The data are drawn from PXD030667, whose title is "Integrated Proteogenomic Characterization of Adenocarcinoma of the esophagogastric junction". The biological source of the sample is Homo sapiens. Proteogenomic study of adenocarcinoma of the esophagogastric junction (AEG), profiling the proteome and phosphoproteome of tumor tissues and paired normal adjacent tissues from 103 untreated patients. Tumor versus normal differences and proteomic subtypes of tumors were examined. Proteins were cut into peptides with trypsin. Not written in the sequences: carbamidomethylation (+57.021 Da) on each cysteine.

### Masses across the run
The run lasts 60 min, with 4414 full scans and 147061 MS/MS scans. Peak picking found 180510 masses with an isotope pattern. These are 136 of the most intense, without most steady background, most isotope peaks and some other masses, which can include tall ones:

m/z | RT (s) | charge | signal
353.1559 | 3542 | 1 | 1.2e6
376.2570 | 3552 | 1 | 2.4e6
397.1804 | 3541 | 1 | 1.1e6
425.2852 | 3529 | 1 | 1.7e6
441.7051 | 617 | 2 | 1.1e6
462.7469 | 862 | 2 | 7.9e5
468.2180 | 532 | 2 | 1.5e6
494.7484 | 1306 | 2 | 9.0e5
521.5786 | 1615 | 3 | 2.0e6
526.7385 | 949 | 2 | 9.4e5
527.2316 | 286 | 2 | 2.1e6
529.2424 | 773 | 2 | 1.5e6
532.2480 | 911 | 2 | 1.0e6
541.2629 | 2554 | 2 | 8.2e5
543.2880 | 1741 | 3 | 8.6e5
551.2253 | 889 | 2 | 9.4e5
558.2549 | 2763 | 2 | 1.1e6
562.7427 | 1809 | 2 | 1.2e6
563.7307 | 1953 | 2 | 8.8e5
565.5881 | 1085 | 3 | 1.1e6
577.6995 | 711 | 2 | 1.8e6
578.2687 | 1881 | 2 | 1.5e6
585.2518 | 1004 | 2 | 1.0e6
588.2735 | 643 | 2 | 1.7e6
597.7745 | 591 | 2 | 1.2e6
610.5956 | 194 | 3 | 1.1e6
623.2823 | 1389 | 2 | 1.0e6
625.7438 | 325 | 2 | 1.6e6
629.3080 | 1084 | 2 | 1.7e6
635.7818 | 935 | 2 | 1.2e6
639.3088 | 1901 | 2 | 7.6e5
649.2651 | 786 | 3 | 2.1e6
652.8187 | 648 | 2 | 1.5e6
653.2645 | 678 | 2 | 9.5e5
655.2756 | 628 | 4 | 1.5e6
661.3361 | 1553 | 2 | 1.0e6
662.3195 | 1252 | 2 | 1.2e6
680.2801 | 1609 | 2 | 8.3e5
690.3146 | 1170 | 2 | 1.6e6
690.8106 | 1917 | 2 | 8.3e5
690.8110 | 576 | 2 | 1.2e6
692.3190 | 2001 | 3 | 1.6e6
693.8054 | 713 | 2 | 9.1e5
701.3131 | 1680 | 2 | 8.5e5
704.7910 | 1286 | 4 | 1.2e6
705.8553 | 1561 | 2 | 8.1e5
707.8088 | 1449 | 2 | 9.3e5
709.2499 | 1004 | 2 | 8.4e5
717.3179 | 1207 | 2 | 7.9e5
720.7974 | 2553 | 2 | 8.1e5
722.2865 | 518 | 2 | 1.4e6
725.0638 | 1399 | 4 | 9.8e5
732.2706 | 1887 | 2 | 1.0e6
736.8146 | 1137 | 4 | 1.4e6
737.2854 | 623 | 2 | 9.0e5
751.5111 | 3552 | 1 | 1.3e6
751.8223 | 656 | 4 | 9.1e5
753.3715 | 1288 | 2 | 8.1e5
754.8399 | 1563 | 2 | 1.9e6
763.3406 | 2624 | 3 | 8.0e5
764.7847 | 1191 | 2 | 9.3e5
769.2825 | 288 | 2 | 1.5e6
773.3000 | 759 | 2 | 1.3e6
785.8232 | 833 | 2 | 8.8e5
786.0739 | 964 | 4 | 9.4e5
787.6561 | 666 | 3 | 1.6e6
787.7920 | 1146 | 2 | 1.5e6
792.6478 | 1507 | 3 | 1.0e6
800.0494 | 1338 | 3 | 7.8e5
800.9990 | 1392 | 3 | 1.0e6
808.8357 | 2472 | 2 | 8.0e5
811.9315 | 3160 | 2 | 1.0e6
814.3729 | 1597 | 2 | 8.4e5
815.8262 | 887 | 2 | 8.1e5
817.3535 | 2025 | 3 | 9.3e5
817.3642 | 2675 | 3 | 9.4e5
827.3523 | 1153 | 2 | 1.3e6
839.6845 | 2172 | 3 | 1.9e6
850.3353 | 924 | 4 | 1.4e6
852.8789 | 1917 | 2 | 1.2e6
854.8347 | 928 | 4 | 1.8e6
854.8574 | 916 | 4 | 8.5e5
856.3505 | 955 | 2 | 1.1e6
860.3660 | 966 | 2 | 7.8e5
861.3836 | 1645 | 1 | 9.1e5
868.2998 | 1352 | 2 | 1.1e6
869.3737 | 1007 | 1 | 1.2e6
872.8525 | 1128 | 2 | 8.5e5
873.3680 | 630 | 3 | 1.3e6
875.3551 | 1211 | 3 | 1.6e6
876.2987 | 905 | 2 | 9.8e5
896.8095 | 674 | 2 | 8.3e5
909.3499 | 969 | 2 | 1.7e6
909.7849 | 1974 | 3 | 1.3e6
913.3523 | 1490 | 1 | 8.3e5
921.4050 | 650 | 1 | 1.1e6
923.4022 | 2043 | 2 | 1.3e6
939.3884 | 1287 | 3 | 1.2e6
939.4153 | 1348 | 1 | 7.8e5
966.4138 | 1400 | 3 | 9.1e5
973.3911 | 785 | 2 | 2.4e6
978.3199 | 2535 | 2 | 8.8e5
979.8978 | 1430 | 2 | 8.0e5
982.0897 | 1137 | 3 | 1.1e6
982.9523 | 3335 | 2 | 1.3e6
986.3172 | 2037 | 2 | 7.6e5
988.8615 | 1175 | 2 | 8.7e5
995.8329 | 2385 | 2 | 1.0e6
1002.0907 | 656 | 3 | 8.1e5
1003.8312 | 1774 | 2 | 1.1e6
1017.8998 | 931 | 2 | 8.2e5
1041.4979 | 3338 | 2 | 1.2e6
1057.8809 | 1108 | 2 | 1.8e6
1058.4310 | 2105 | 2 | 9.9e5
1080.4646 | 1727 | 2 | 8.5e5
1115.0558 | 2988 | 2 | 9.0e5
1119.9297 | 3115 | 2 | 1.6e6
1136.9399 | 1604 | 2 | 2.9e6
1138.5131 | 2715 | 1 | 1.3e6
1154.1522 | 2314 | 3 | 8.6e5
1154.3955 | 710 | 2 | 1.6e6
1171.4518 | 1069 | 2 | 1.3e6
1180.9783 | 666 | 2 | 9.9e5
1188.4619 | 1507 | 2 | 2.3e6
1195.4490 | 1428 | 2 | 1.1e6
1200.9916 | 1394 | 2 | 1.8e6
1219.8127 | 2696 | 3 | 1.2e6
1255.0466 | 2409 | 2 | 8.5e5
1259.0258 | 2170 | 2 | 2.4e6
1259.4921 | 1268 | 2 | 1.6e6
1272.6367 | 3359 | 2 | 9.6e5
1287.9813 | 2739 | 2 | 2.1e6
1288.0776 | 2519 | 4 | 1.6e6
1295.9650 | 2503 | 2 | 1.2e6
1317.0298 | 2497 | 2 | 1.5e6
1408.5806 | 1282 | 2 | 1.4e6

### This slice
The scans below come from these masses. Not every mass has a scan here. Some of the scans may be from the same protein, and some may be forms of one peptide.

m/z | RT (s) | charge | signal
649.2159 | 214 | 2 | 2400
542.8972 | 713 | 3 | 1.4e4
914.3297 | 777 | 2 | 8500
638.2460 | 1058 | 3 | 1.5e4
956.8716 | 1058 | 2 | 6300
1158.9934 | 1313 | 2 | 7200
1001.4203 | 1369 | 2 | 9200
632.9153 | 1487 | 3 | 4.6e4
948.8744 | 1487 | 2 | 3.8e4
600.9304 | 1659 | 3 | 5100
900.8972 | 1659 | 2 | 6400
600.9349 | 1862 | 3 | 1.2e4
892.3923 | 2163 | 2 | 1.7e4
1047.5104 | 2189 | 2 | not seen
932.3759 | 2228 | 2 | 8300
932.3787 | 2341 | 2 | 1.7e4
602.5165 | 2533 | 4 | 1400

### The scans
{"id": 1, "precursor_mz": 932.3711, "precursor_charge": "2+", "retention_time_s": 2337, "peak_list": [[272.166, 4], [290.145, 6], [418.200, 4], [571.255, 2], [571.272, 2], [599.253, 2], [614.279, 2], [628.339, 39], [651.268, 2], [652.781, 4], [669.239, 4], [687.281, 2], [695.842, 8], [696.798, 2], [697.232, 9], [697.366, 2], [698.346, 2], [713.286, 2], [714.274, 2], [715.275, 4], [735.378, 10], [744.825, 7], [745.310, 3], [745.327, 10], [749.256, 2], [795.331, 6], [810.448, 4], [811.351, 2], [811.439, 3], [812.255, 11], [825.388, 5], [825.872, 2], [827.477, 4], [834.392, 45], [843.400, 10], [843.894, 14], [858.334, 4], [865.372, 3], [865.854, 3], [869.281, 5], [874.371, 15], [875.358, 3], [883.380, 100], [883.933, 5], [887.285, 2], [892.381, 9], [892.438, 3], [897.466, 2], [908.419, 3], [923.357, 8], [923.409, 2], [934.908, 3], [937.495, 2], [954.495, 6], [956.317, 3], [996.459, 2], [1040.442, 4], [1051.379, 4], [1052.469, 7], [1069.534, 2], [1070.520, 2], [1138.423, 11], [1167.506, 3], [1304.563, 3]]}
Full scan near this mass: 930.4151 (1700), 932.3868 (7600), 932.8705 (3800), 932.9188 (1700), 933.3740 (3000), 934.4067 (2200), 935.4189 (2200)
Assigned peaks:
ion	m/z
p-H3PO4++	883.380
y5	628.339
b11-H3PO4	1138.423
b7	812.255
y13++ 13C	745.327
b6	697.232
p-H2O++	923.357
y13-H3PO4++	695.842
y9	1052.469
y13++	744.825
y6	795.331
y9-H3PO4	954.495
y2	290.145
b8	869.281
y11++	652.781
b9-H3PO4	858.334
y3	418.200
y7-H3PO4	810.448
a6	669.239
b10-H2O	1051.379
y10	1167.506
b9	956.317
y7	908.419
y11	1304.563
b6-H3PO4	599.253
y8-H3PO4	897.466
y6-H3PO4	697.366
b7-H3PO4	714.274
y10-H3PO4	1069.534
Call: (-17.03)-QPS(+79.97)PSHDGSLS(+79.97)PLQDR
Confidence: firm

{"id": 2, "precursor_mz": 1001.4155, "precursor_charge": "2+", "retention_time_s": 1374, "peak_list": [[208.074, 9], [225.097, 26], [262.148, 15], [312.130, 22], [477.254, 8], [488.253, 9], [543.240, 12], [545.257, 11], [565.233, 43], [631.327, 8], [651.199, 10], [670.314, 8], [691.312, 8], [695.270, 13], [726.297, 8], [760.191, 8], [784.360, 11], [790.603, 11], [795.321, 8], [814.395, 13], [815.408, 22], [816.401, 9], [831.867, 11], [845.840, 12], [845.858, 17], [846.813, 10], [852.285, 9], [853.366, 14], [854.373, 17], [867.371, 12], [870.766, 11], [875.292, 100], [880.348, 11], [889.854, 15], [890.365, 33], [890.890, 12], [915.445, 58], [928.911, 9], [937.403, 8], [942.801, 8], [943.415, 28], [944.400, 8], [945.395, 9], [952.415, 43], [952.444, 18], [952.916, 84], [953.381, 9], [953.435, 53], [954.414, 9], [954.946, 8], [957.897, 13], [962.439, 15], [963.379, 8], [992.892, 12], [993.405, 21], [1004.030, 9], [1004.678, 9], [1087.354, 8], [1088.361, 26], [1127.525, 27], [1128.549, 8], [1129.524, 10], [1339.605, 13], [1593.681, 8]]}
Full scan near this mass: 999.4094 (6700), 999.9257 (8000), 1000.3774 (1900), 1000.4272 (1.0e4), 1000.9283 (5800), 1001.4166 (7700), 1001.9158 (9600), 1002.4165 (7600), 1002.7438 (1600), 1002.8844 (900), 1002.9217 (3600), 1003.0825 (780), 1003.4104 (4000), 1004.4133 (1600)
Assigned peaks:
ion	m/z
b8	875.292
p-H3PO4++ 13C	952.916
y9	915.445
b6-H3PO4	565.233
p-H3PO4++	952.415
y11	1127.525
b2	225.097
b3	312.130
y16++	845.858
y2	262.148
y18++	957.897
y8	814.395
y13	1339.605
p-NH3++	992.892
y17-H2O++	880.348
b10	1087.354
y13++	670.314
Call: SHSPSS(+79.97)PDPDTPSPVGDSR
Confidence: fair
Other possibilities: SHSPS(+79.97)SPDPDTPSPVGDSR (speculative)

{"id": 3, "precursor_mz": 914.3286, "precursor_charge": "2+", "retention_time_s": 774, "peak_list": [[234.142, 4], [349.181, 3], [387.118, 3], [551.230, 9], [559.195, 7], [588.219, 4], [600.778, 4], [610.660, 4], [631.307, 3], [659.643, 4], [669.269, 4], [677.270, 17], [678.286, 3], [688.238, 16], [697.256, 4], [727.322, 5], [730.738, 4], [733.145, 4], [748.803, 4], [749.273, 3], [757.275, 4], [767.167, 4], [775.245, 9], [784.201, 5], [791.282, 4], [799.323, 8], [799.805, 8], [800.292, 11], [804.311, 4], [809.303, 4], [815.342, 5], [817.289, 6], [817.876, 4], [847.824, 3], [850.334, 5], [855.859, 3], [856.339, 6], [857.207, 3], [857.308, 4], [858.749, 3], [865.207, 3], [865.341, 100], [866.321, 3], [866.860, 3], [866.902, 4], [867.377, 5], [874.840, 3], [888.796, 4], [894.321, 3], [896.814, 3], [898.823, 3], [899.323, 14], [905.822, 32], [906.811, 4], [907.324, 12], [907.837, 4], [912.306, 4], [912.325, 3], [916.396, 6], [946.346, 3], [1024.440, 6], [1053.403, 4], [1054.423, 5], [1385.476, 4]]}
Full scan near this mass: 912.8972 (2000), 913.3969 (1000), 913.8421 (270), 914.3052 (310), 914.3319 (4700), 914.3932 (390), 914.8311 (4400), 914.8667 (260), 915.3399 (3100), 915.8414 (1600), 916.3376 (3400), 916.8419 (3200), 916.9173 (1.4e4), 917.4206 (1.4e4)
Assigned peaks:
ion	m/z
p-H3PO4++	865.341
p-NH3++	905.822
y7-H3PO4	677.270
b6	688.238
b8-NH3	899.323
y5	551.230
y7	775.245
y14++	799.805
b5	559.195
b7	817.289
y8	912.306
y15++	857.308
b9	1053.403
y2	234.142
y14-NH3++	791.282
Call: NDVDDEEVHGS(+79.97)SDDSK
Confidence: good
Other possibilities: NDVDDEEVHGSS(+79.97)DDSK (speculative)

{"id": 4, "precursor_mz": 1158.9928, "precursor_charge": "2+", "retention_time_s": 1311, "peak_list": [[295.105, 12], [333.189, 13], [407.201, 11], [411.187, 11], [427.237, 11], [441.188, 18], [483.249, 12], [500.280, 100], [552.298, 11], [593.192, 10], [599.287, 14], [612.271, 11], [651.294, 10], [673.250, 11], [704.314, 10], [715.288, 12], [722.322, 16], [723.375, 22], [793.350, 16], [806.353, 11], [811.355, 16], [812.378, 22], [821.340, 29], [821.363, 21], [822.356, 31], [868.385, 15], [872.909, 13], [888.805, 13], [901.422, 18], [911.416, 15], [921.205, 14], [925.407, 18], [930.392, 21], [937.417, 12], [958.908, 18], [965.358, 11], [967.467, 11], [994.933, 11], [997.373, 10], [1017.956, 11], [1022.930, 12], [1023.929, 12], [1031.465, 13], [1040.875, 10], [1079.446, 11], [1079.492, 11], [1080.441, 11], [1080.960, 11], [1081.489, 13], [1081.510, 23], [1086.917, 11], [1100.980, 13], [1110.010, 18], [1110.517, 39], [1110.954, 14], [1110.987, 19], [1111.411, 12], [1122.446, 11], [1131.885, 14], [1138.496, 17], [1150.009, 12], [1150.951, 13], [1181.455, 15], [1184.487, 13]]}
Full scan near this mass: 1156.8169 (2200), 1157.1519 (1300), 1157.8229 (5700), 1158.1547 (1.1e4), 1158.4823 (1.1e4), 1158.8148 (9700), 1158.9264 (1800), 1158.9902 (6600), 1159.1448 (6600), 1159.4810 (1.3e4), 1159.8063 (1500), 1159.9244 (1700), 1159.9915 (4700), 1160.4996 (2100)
Assigned peaks:
ion	m/z
y5	500.280
p-H3PO4++ 13C	1110.517
b16	1081.510
y8-H3PO4	723.375
y8	821.363
y22++	930.392
y23++	958.908
p-H3PO4++	1110.010
b14	925.407
y13-H3PO4	1138.496
b11-H2O	722.322
b12-H2O	793.350
b12	811.355
b13	868.385
y12-H3PO4	1081.489
p-H2O++	1150.009
y25++	1022.930
y5-NH3	483.249
b9	612.271
y11	1122.446
b10-H2O	651.294
Call: SAGGGAGPGGAAGGGVGGGDEPGS(+79.97)PAQGK
Confidence: good

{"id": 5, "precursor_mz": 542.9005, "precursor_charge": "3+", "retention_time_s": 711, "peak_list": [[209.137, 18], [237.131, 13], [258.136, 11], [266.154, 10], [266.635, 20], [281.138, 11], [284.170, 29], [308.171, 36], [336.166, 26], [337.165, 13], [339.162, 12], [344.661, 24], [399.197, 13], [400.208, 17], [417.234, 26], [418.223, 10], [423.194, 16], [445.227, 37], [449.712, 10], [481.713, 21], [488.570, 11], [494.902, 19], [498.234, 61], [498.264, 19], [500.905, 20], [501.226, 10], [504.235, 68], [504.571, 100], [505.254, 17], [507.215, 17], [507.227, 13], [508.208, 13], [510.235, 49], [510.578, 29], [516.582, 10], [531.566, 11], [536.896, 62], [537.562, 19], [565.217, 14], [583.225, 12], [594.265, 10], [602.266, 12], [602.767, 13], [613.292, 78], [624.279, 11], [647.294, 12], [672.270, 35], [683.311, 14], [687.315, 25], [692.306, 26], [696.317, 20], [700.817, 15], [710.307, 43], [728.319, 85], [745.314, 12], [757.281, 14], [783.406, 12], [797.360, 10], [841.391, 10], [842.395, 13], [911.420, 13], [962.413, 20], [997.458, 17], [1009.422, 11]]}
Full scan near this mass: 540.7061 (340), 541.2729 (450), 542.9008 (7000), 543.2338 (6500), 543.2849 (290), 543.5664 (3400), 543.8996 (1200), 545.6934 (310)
Assigned peaks:
ion	m/z
y6	728.319
y5	613.292
p-H2O+++	536.896
p-H3PO4+++	510.235
y6-H2O	710.307
b4	445.227
b3	308.171
b12++	672.270
y2	284.170
a4	417.234
b7-H3PO4++	344.661
b5++	266.635
y4	498.264
a2	209.137
y9-H3PO4	997.458
b10++	565.217
y3	399.197
b2	237.131
y13++	745.314
y10-NH3++	583.225
y7	841.391
Call: HVAHSSS(+79.97)LDDVDHK
Confidence: tentative
Other possibilities: HVAHSS(+79.97)SLDDVDHK (tentative); HVAHS(+79.97)SSLDDVDHK (speculative)

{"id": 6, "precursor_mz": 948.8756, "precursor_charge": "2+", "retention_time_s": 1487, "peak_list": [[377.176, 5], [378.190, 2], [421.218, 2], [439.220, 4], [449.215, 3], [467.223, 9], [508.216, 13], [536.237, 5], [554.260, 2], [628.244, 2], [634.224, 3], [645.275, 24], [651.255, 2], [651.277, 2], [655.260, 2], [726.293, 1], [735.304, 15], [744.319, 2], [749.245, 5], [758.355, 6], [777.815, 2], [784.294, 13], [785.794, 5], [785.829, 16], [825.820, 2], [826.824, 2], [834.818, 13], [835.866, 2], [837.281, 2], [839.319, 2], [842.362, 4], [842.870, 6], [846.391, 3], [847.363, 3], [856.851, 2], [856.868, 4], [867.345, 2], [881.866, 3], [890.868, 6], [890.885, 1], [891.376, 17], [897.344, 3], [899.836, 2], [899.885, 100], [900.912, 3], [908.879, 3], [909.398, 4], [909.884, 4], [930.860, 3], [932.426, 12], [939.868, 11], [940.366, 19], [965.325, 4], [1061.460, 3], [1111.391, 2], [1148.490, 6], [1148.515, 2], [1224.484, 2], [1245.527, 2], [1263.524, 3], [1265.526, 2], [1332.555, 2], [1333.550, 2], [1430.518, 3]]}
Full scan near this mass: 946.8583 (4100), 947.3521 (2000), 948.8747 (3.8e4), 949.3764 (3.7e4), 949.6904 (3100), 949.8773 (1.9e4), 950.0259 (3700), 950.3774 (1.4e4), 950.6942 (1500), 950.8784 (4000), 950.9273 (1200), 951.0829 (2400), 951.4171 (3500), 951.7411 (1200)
Assigned peaks:
ion	m/z
p-H3PO4++	899.885
y5	645.275
p-NH3++	940.366
y14-H3PO4++	785.829
y13-H3PO4++	735.304
y4	508.216
y14++	834.818
y13++	784.294
y8	932.426
p-H2O++	939.868
b4	467.223
y15-H3PO4++ 13C	842.870
y6	758.355
y10	1148.490
y3	377.176
b6	749.245
b5-H3PO4	536.237
y15-H3PO4++	842.362
b8	965.325
y9	1061.460
y12	1430.518
y11	1263.524
b5	634.224
b4-H2O	449.215
b6-H3PO4	651.277
b8-H3PO4	867.345
y12-H3PO4 13C	1333.550
y5-NH3	628.244
y11-H2O	1245.527
y12-H3PO4	1332.555
y14-H2O++	825.820
Call: DLTHS(+79.97)DSESSLHMSDR
Confidence: firm

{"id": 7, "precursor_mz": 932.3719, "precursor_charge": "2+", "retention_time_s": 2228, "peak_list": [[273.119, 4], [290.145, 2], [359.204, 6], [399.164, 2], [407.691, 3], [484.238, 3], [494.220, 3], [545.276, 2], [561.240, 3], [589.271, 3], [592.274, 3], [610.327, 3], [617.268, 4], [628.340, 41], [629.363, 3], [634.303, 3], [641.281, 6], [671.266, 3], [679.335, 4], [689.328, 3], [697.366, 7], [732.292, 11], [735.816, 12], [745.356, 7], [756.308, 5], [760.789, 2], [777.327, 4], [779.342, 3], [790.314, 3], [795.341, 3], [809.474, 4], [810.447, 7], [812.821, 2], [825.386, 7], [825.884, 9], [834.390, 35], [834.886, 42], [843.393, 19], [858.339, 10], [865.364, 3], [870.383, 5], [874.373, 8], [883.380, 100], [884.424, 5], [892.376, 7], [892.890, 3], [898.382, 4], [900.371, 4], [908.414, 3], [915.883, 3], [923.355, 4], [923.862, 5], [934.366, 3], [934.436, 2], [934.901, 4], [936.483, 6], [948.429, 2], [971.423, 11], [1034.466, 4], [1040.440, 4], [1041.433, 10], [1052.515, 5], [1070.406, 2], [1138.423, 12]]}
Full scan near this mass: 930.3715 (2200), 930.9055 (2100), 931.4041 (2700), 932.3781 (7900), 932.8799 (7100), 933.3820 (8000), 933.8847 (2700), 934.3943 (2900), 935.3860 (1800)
The same precursor as scan 1, but 2 min earlier. A modification may sit on another residue here, which would move the fragments between the two sites. The peaks in common include that scan's y2, y5, y6 and y7.
Assigned peaks:
ion	m/z
p-H3PO4++	883.380
y5	628.340
b11-H3PO4	1138.423
y13-H3PO4++	735.816
b7	732.292
b10-H3PO4	971.423
b9-H3PO4	858.339
y6-H3PO4	697.366
y7-H3PO4	810.447
p-NH3++	923.862
y2-NH3	273.119
y6-H2O	777.327
y9-H3PO4	1034.466
b6	617.268
p-H2O++	923.355
y6	795.341
y5-H2O	610.327
y14-H3PO4++	779.342
y7	908.414
a6	589.271
y2	290.145
Call: (-17.03)-QPSPSHDGS(+79.97)LS(+79.97)PLQDR
Confidence: firm

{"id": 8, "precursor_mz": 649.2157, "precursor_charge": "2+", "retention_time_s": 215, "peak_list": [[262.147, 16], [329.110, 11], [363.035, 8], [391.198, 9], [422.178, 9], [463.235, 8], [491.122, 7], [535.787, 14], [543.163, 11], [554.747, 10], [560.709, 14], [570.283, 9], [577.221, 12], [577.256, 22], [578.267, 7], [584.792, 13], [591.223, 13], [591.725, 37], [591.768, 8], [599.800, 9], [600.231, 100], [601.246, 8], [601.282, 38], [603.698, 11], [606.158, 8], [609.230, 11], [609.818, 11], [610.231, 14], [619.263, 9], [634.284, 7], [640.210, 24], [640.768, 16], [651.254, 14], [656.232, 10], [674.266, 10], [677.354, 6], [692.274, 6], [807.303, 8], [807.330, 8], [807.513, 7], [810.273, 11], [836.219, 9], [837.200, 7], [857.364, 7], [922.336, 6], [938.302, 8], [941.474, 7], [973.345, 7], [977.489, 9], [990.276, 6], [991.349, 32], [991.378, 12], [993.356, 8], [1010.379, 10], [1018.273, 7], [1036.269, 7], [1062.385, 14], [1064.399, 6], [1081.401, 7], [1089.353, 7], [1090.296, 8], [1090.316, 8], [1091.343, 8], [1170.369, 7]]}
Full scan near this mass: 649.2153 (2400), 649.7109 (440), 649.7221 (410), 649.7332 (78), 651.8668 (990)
Assigned peaks:
ion	m/z
p-H3PO4++	600.231
y9-H3PO4	991.349
p-H2O++	640.210
y5	577.256
y2	262.147
y10-H3PO4	1062.385
y6-H2O	674.266
b7	836.219
y3	391.198
b9-H3PO4	938.302
y7	807.303
b5	606.158
b9-H2O	1018.273
b9	1036.269
y9	1089.353
b4	491.122
y6	692.274
y8	922.336
Call: HAS(+79.97)DDDDAESR
Confidence: firm

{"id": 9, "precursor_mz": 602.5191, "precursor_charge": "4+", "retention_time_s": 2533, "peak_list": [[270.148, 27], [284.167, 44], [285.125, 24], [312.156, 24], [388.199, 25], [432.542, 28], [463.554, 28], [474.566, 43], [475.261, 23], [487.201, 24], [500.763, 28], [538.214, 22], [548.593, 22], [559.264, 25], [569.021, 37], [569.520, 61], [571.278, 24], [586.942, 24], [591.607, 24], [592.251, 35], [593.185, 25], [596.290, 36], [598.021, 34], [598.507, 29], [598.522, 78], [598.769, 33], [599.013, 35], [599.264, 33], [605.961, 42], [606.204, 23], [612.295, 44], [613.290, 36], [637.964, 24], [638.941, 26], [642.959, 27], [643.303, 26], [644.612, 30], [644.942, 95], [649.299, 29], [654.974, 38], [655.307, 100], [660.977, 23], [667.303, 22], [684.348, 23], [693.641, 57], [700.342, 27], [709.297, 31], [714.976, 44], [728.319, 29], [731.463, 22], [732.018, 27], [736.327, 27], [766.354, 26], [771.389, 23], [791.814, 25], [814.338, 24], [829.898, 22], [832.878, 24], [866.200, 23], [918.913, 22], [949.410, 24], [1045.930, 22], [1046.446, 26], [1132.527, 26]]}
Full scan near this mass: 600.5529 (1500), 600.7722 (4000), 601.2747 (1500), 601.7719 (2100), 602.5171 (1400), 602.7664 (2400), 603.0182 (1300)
Assigned peaks:
ion	m/z
y18+++	693.641
y2	284.167
y5	613.290
p-H2O++++	598.021
y17+++	644.612
y6	728.319
y13-H2O++	736.327
b13++	700.342
b3-NH3	312.156
Call: NTLFGTFHVAHSSS(+79.97)LDDVDHK
Confidence: speculative
Other possibilities: NTLFGTFHVAHS(+79.97)SSLDDVDHK (speculative); NTLFGTFHVAHSS(+79.97)SLDDVDHK (speculative); NT(+79.97)LFGTFHVAHSSSLDDVDHK (speculative)

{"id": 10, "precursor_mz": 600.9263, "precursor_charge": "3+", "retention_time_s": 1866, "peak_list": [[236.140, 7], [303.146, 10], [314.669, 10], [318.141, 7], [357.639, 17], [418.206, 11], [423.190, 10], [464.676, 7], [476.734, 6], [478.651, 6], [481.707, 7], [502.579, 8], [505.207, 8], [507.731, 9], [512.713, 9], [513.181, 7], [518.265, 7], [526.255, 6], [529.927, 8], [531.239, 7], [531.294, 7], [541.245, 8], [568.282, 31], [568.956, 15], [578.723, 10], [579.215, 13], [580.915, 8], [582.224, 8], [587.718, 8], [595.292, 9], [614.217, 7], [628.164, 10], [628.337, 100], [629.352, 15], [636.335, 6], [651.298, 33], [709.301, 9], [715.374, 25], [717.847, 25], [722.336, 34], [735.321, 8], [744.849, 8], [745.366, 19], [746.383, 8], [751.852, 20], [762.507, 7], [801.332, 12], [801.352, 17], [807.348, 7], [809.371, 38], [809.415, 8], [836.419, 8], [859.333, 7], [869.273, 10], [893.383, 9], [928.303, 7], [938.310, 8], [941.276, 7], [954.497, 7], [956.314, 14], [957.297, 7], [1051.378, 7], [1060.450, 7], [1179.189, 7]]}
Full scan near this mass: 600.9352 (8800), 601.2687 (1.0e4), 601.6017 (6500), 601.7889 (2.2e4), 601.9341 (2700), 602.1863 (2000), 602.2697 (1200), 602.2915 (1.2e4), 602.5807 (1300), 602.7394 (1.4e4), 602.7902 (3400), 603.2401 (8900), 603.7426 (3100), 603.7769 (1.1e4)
Assigned peaks:
ion	m/z
y5	628.337
p-H3PO4+++	568.282
y6	715.374
b6++	357.639
b9-NH3	956.314
y3	418.206
b8-NH3	869.273
y5++	314.669
b11-NH3++	578.723
y9-H2O	954.497
y4	531.294
Call: QPS(+79.97)PSHDGSLSPLQDR
Confidence: tentative
Other possibilities: QPSPS(+79.97)HDGSLSPLQDR (speculative); QPSPSHDGS(+79.97)LSPLQDR (speculative)

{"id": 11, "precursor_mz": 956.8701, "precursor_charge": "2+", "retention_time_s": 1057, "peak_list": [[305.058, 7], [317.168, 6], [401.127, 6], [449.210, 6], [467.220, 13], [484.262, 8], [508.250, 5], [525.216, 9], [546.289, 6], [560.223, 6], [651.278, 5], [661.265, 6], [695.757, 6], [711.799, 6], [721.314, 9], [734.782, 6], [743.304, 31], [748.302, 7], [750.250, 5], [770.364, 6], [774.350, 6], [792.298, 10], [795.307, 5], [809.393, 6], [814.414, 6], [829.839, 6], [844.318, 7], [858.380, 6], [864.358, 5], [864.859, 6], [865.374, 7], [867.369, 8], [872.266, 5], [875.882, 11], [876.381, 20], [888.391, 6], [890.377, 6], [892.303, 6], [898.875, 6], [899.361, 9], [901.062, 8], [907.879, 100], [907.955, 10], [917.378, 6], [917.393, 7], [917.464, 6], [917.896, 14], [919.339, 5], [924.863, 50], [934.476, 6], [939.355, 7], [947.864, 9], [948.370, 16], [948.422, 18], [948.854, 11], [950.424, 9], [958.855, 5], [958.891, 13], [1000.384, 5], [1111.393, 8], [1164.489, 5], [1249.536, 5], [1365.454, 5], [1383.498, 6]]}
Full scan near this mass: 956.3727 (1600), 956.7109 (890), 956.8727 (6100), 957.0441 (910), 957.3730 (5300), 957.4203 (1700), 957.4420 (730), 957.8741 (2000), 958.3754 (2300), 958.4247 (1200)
Against scan 6, this peptide measures about 15.99 Da heavier. Shared peaks include scan 6's b4. Shifted by that mass, divided by the ion's charge: that scan's y5 to 661.265, y6 to 774.350, y8 to 948.422, y10 to 1164.489, y13++ to 792.298.
Assigned peaks:
ion	m/z
p-H3PO4++	907.879
p-CH4SO++	924.863
y13-H3PO4++	743.304
y8	948.422
p-NH3++	948.370
b4	467.220
y13++	792.298
y15++	899.361
p-H2O++	947.864
y5	661.265
y6	774.350
b4-H2O	449.210
b6-H3PO4	651.278
y10	1164.489
Call: DLTHS(+79.97)DSESSLHM(+15.99)SDR
Confidence: good

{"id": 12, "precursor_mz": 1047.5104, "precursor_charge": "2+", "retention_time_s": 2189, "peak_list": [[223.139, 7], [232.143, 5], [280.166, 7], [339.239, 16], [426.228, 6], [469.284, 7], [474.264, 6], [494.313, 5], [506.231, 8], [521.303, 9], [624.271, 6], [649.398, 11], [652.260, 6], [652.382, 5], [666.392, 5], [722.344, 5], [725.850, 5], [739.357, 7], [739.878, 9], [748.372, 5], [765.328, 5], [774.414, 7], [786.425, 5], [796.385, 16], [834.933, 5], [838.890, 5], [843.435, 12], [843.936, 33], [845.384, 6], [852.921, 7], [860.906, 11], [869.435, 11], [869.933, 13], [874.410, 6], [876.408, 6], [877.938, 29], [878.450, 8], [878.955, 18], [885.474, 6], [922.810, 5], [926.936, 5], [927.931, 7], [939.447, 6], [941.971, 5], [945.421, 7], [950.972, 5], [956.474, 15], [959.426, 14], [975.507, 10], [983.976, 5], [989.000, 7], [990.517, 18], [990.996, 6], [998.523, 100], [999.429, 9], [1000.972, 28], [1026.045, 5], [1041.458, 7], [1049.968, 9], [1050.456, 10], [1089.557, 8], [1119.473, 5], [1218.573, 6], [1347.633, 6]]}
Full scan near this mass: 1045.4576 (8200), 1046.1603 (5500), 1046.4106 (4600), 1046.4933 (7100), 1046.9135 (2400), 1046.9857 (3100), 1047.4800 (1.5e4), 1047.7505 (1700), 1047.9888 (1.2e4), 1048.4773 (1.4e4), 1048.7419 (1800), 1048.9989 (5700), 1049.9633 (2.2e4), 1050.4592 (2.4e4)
Assigned peaks:
ion	m/z
p-H3PO4++	998.523
y16-H3PO4++	877.938
int(PIK)	339.239
y15++	843.435
b6-H3PO4	649.398
y9	975.507
b5-H3PO4	521.303
y10	1089.557
y4	474.264
y11	1218.573
b7	876.408
y12	1347.633
y15-NH3++	834.933
y17-H3PO4++	941.971
y2	232.143
y16++	926.936
Call: LQS(+79.97)PIKEENTTAVEEIGR
Confidence: firm

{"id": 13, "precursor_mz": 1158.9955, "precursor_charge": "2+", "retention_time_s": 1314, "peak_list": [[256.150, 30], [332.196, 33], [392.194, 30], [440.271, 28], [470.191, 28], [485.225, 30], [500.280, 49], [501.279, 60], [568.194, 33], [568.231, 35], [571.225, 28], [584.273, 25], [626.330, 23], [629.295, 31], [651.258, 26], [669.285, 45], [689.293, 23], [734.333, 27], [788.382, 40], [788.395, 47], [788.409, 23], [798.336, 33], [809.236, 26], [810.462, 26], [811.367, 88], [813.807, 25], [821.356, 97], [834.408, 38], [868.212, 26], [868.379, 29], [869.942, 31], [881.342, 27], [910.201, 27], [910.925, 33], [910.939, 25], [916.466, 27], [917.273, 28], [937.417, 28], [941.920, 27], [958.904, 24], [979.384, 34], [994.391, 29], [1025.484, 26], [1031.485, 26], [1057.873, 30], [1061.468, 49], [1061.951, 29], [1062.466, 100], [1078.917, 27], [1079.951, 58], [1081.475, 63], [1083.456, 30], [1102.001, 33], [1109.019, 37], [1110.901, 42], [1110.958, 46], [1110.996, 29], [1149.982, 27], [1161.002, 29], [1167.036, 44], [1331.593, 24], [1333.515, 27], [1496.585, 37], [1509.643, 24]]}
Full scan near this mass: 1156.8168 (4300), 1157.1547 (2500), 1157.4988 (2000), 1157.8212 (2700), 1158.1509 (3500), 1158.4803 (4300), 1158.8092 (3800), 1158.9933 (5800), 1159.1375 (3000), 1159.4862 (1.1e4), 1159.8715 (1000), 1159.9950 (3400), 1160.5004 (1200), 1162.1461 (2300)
The same precursor as scan 4 and at about the same time. Recurring here: scan 4's b12, b13, y5, y8 and y23++.
Assigned peaks:
ion	m/z
y8	821.356
b12	811.367
y12-H3PO4	1081.475
y27++	1079.951
y5	500.280
b10	669.285
y3	332.196
b13	868.379
p-H2O++	1149.982
y23++	958.904
y7-H3PO4	626.330
Call: SAGGGAGPGGAAGGGVGGGDEPGS(+79.97)PAQGK
Confidence: good

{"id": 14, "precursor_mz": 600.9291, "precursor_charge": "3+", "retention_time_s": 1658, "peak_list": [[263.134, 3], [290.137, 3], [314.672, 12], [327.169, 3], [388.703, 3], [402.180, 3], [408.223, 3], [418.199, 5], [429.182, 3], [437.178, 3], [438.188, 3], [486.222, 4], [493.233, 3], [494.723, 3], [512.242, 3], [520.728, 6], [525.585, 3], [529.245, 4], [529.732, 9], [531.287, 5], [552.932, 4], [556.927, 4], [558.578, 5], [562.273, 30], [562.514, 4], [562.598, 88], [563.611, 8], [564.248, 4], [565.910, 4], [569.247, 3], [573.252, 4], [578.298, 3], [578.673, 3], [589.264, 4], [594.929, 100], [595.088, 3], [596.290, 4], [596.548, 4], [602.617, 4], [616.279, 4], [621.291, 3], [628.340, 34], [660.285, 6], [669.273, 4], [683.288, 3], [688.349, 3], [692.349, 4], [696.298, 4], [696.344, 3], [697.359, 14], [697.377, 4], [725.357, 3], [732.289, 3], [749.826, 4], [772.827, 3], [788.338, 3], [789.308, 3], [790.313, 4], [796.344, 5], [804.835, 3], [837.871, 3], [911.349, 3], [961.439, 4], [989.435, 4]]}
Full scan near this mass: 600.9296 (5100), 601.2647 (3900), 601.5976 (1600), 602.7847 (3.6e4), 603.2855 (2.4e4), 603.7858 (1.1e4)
Assigned peaks:
ion	m/z
p-H2O+++	594.929
y5	628.340
y6-H3PO4	697.359
y5++	314.672
y3	418.199
y4	531.287
b6-H2O	616.279
y12++	696.298
b10-NH3	989.435
b13-H2O++	683.288
b9-H2O++	438.188
b8-NH3	789.308
y14++	788.338
int(PSHD)	437.178
b7-NH3	732.289
b15-H2O++	804.835
b10-H2O++	494.723
Call: QPSPSHDGSLS(+79.97)PLQDR
Confidence: fair
Other possibilities: QPSPSHDGS(+79.97)LSPLQDR (speculative)

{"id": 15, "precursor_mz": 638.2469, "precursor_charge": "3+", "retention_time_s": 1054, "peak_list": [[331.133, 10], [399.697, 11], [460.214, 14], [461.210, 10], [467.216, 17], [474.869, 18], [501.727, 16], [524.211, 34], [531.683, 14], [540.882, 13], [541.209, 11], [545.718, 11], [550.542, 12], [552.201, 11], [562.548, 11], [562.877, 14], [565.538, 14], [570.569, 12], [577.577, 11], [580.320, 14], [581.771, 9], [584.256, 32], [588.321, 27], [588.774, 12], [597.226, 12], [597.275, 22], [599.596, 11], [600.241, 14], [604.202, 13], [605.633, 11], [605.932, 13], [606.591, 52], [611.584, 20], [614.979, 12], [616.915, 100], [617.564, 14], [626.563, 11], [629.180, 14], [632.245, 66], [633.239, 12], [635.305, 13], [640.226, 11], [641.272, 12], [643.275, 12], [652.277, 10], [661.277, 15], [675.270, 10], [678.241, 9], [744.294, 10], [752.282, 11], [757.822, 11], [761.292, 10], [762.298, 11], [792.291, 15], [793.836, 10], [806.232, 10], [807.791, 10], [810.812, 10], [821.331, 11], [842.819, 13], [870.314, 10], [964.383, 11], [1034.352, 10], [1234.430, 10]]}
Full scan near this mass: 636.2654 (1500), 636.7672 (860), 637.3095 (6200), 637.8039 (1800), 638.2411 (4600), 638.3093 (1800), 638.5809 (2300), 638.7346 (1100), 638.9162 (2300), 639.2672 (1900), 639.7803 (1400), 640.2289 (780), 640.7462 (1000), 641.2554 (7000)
Assigned peaks:
ion	m/z
p-CH4SO+++	616.915
p-H2O+++	632.245
y4	524.211
y5-CH4SO	597.275
b4	467.216
y5	661.277
y13++	792.291
y4-CH4SO	460.214
y14++	842.819
y8-CH4SO	964.383
y5++	331.133
y14-CH4SO++	810.812
y14-H3PO4++	793.836
Call: DLTHSDSESS(+79.97)LHM(+15.99)SDR
Confidence: speculative
Other possibilities: DLTHSDSES(+79.97)SLHM(+15.99)SDR (speculative); DLTHS(+79.97)DSESSLHM(+15.99)SDR (speculative); DLTHSDS(+79.97)ESSLHM(+15.99)SDR (speculative)

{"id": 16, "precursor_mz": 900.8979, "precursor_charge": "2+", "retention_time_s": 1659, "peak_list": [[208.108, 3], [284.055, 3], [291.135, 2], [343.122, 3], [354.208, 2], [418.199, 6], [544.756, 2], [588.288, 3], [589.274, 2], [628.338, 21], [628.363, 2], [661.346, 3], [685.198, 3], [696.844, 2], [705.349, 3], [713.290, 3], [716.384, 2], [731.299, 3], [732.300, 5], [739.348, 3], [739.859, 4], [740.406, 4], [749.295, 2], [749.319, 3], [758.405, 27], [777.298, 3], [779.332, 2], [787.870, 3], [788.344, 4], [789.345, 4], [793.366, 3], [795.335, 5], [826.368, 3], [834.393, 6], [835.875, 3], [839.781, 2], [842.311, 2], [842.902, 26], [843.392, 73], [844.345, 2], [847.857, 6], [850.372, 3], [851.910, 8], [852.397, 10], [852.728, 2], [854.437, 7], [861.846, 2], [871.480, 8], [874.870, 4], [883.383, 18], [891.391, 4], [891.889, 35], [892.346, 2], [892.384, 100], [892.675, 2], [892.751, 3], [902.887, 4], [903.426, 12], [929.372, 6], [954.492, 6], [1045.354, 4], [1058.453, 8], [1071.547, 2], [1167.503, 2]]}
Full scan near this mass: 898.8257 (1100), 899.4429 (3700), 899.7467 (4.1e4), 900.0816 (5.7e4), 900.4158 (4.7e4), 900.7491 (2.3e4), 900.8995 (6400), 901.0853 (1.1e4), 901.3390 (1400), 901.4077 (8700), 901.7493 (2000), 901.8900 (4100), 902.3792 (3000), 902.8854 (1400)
Against scan 1, the neutral mass is about 62.95 Da lighter. Recurring here: scan 1's y3, y5, y6 and y10. Shifted by that mass: scan 1's b7 to 749.319.
Assigned peaks:
ion	m/z
p-NH3++	892.384
p-H2O++	891.889
y5	628.338
p-H3PO4++	851.910
y9-H3PO4	954.492
y3	418.199
y6	795.335
b7-NH3	732.300
y7-NH3	891.391
y14++	788.344
y14-H3PO4++	739.348
y15-H3PO4++	787.870
b7	749.319
b2-H2O	208.108
b7-H2O	731.299
y10	1167.503
y14-H2O++	779.332
Call: QPSPSHDGSLS(+79.97)PLQDR
Confidence: good

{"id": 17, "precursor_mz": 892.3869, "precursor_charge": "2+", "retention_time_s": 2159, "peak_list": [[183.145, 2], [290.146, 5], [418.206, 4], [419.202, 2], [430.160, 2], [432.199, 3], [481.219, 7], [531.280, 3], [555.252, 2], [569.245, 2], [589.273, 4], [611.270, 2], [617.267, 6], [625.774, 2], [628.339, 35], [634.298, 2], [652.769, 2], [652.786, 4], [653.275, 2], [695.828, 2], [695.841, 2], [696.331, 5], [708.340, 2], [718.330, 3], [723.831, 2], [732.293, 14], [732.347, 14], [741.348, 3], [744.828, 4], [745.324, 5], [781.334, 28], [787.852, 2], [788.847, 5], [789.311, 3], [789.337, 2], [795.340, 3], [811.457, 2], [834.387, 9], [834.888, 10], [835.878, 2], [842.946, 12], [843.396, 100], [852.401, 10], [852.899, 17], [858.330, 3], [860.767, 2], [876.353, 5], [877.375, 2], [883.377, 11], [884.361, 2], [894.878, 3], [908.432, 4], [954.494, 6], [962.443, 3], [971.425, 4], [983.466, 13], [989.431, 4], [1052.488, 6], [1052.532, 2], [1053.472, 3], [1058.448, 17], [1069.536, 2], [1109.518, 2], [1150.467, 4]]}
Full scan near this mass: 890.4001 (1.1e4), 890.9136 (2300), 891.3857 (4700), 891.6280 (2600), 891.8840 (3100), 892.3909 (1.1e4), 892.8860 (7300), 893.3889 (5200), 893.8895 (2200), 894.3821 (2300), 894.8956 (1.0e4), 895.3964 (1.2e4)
Relative to scan 1, the neutral mass is about 79.97 Da lighter. Recurring here: that scan's y2, y3, y5, y6, y7, y9, y11++ and y13++. Shifted by that mass: scan 1's b6 to 617.267, b7 to 732.293, b8 to 789.311, b9 to 876.353.
Assigned peaks:
ion	m/z
p-H3PO4++	843.396
y5	628.339
b11-H3PO4	1058.448
b7	732.293
p-H2O++	883.377
y9-H3PO4	954.494
y9	1052.488
b6	617.267
b9	876.353
y2	290.146
y13++ 13C	745.324
y11++	652.786
y13++	744.828
a6	589.273
b10	989.431
y3	418.206
y7	908.432
b10-H2O	971.425
y10-NH3	1150.467
b8	789.311
b9-H2O	858.330
y4	531.280
y6	795.340
b9-NH3++	430.160
y10-H3PO4	1069.536
y13-H3PO4++	695.841
Call: (-17.03)-QPSPSHDGSLS(+79.97)PLQDR
Confidence: firm

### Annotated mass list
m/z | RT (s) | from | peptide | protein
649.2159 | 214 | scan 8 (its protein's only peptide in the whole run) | HAS(+79.97)DDDDAESR | INO80D (rests on one peptide)
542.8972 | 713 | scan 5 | HVAHSSS(+79.97)LDDVDHK (site uncertain) | STIM1
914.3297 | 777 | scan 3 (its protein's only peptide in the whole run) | NDVDDEEVHGS(+79.97)SDDSK (site uncertain) | CENPC (rests on one peptide)
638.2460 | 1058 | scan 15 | DLTHSDSESS(+79.97)LHM(+15.99)SDR (site uncertain) | STIM1
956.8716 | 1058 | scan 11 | DLTHS(+79.97)DSESSLHM(+15.99)SDR | STIM1
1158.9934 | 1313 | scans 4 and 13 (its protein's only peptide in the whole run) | SAGGGAGPGGAAGGGVGGGDEPGS(+79.97)PAQGK | TWIST1 (rests on one peptide)
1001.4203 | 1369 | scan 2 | SHSPSS(+79.97)PDPDTPSPVGDSR (site uncertain) | STIM1
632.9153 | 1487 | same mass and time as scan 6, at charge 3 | DLTHS(+79.97)DSESSLHMSDR | STIM1
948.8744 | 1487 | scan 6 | DLTHS(+79.97)DSESSLHMSDR | STIM1
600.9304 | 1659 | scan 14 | QPSPSHDGSLS(+79.97)PLQDR (site uncertain) | PPP1R14A
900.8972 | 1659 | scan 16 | QPSPSHDGSLS(+79.97)PLQDR | PPP1R14A
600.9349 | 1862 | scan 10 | QPS(+79.97)PSHDGSLSPLQDR (site uncertain) | PPP1R14A
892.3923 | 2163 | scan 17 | (-17.03)-QPSPSHDGSLS(+79.97)PLQDR | PPP1R14A
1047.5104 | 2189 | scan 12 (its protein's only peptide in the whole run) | LQS(+79.97)PIKEENTTAVEEIGR | MBIP (rests on one peptide)
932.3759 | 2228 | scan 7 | (-17.03)-QPSPSHDGS(+79.97)LS(+79.97)PLQDR | PPP1R14A
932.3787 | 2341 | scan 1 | (-17.03)-QPS(+79.97)PSHDGSLS(+79.97)PLQDR | PPP1R14A
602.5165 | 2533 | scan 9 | NTLFGTFHVAHSSS(+79.97)LDDVDHK (site uncertain) | STIM1

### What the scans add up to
- Scans 2, 5, 6, 9, 11 and 15: 4 peptides of Stromal interaction molecule 1 (STIM1, Q13586). These scans cover residues 388-408, 515-530 and 616-634 of its 685 residues.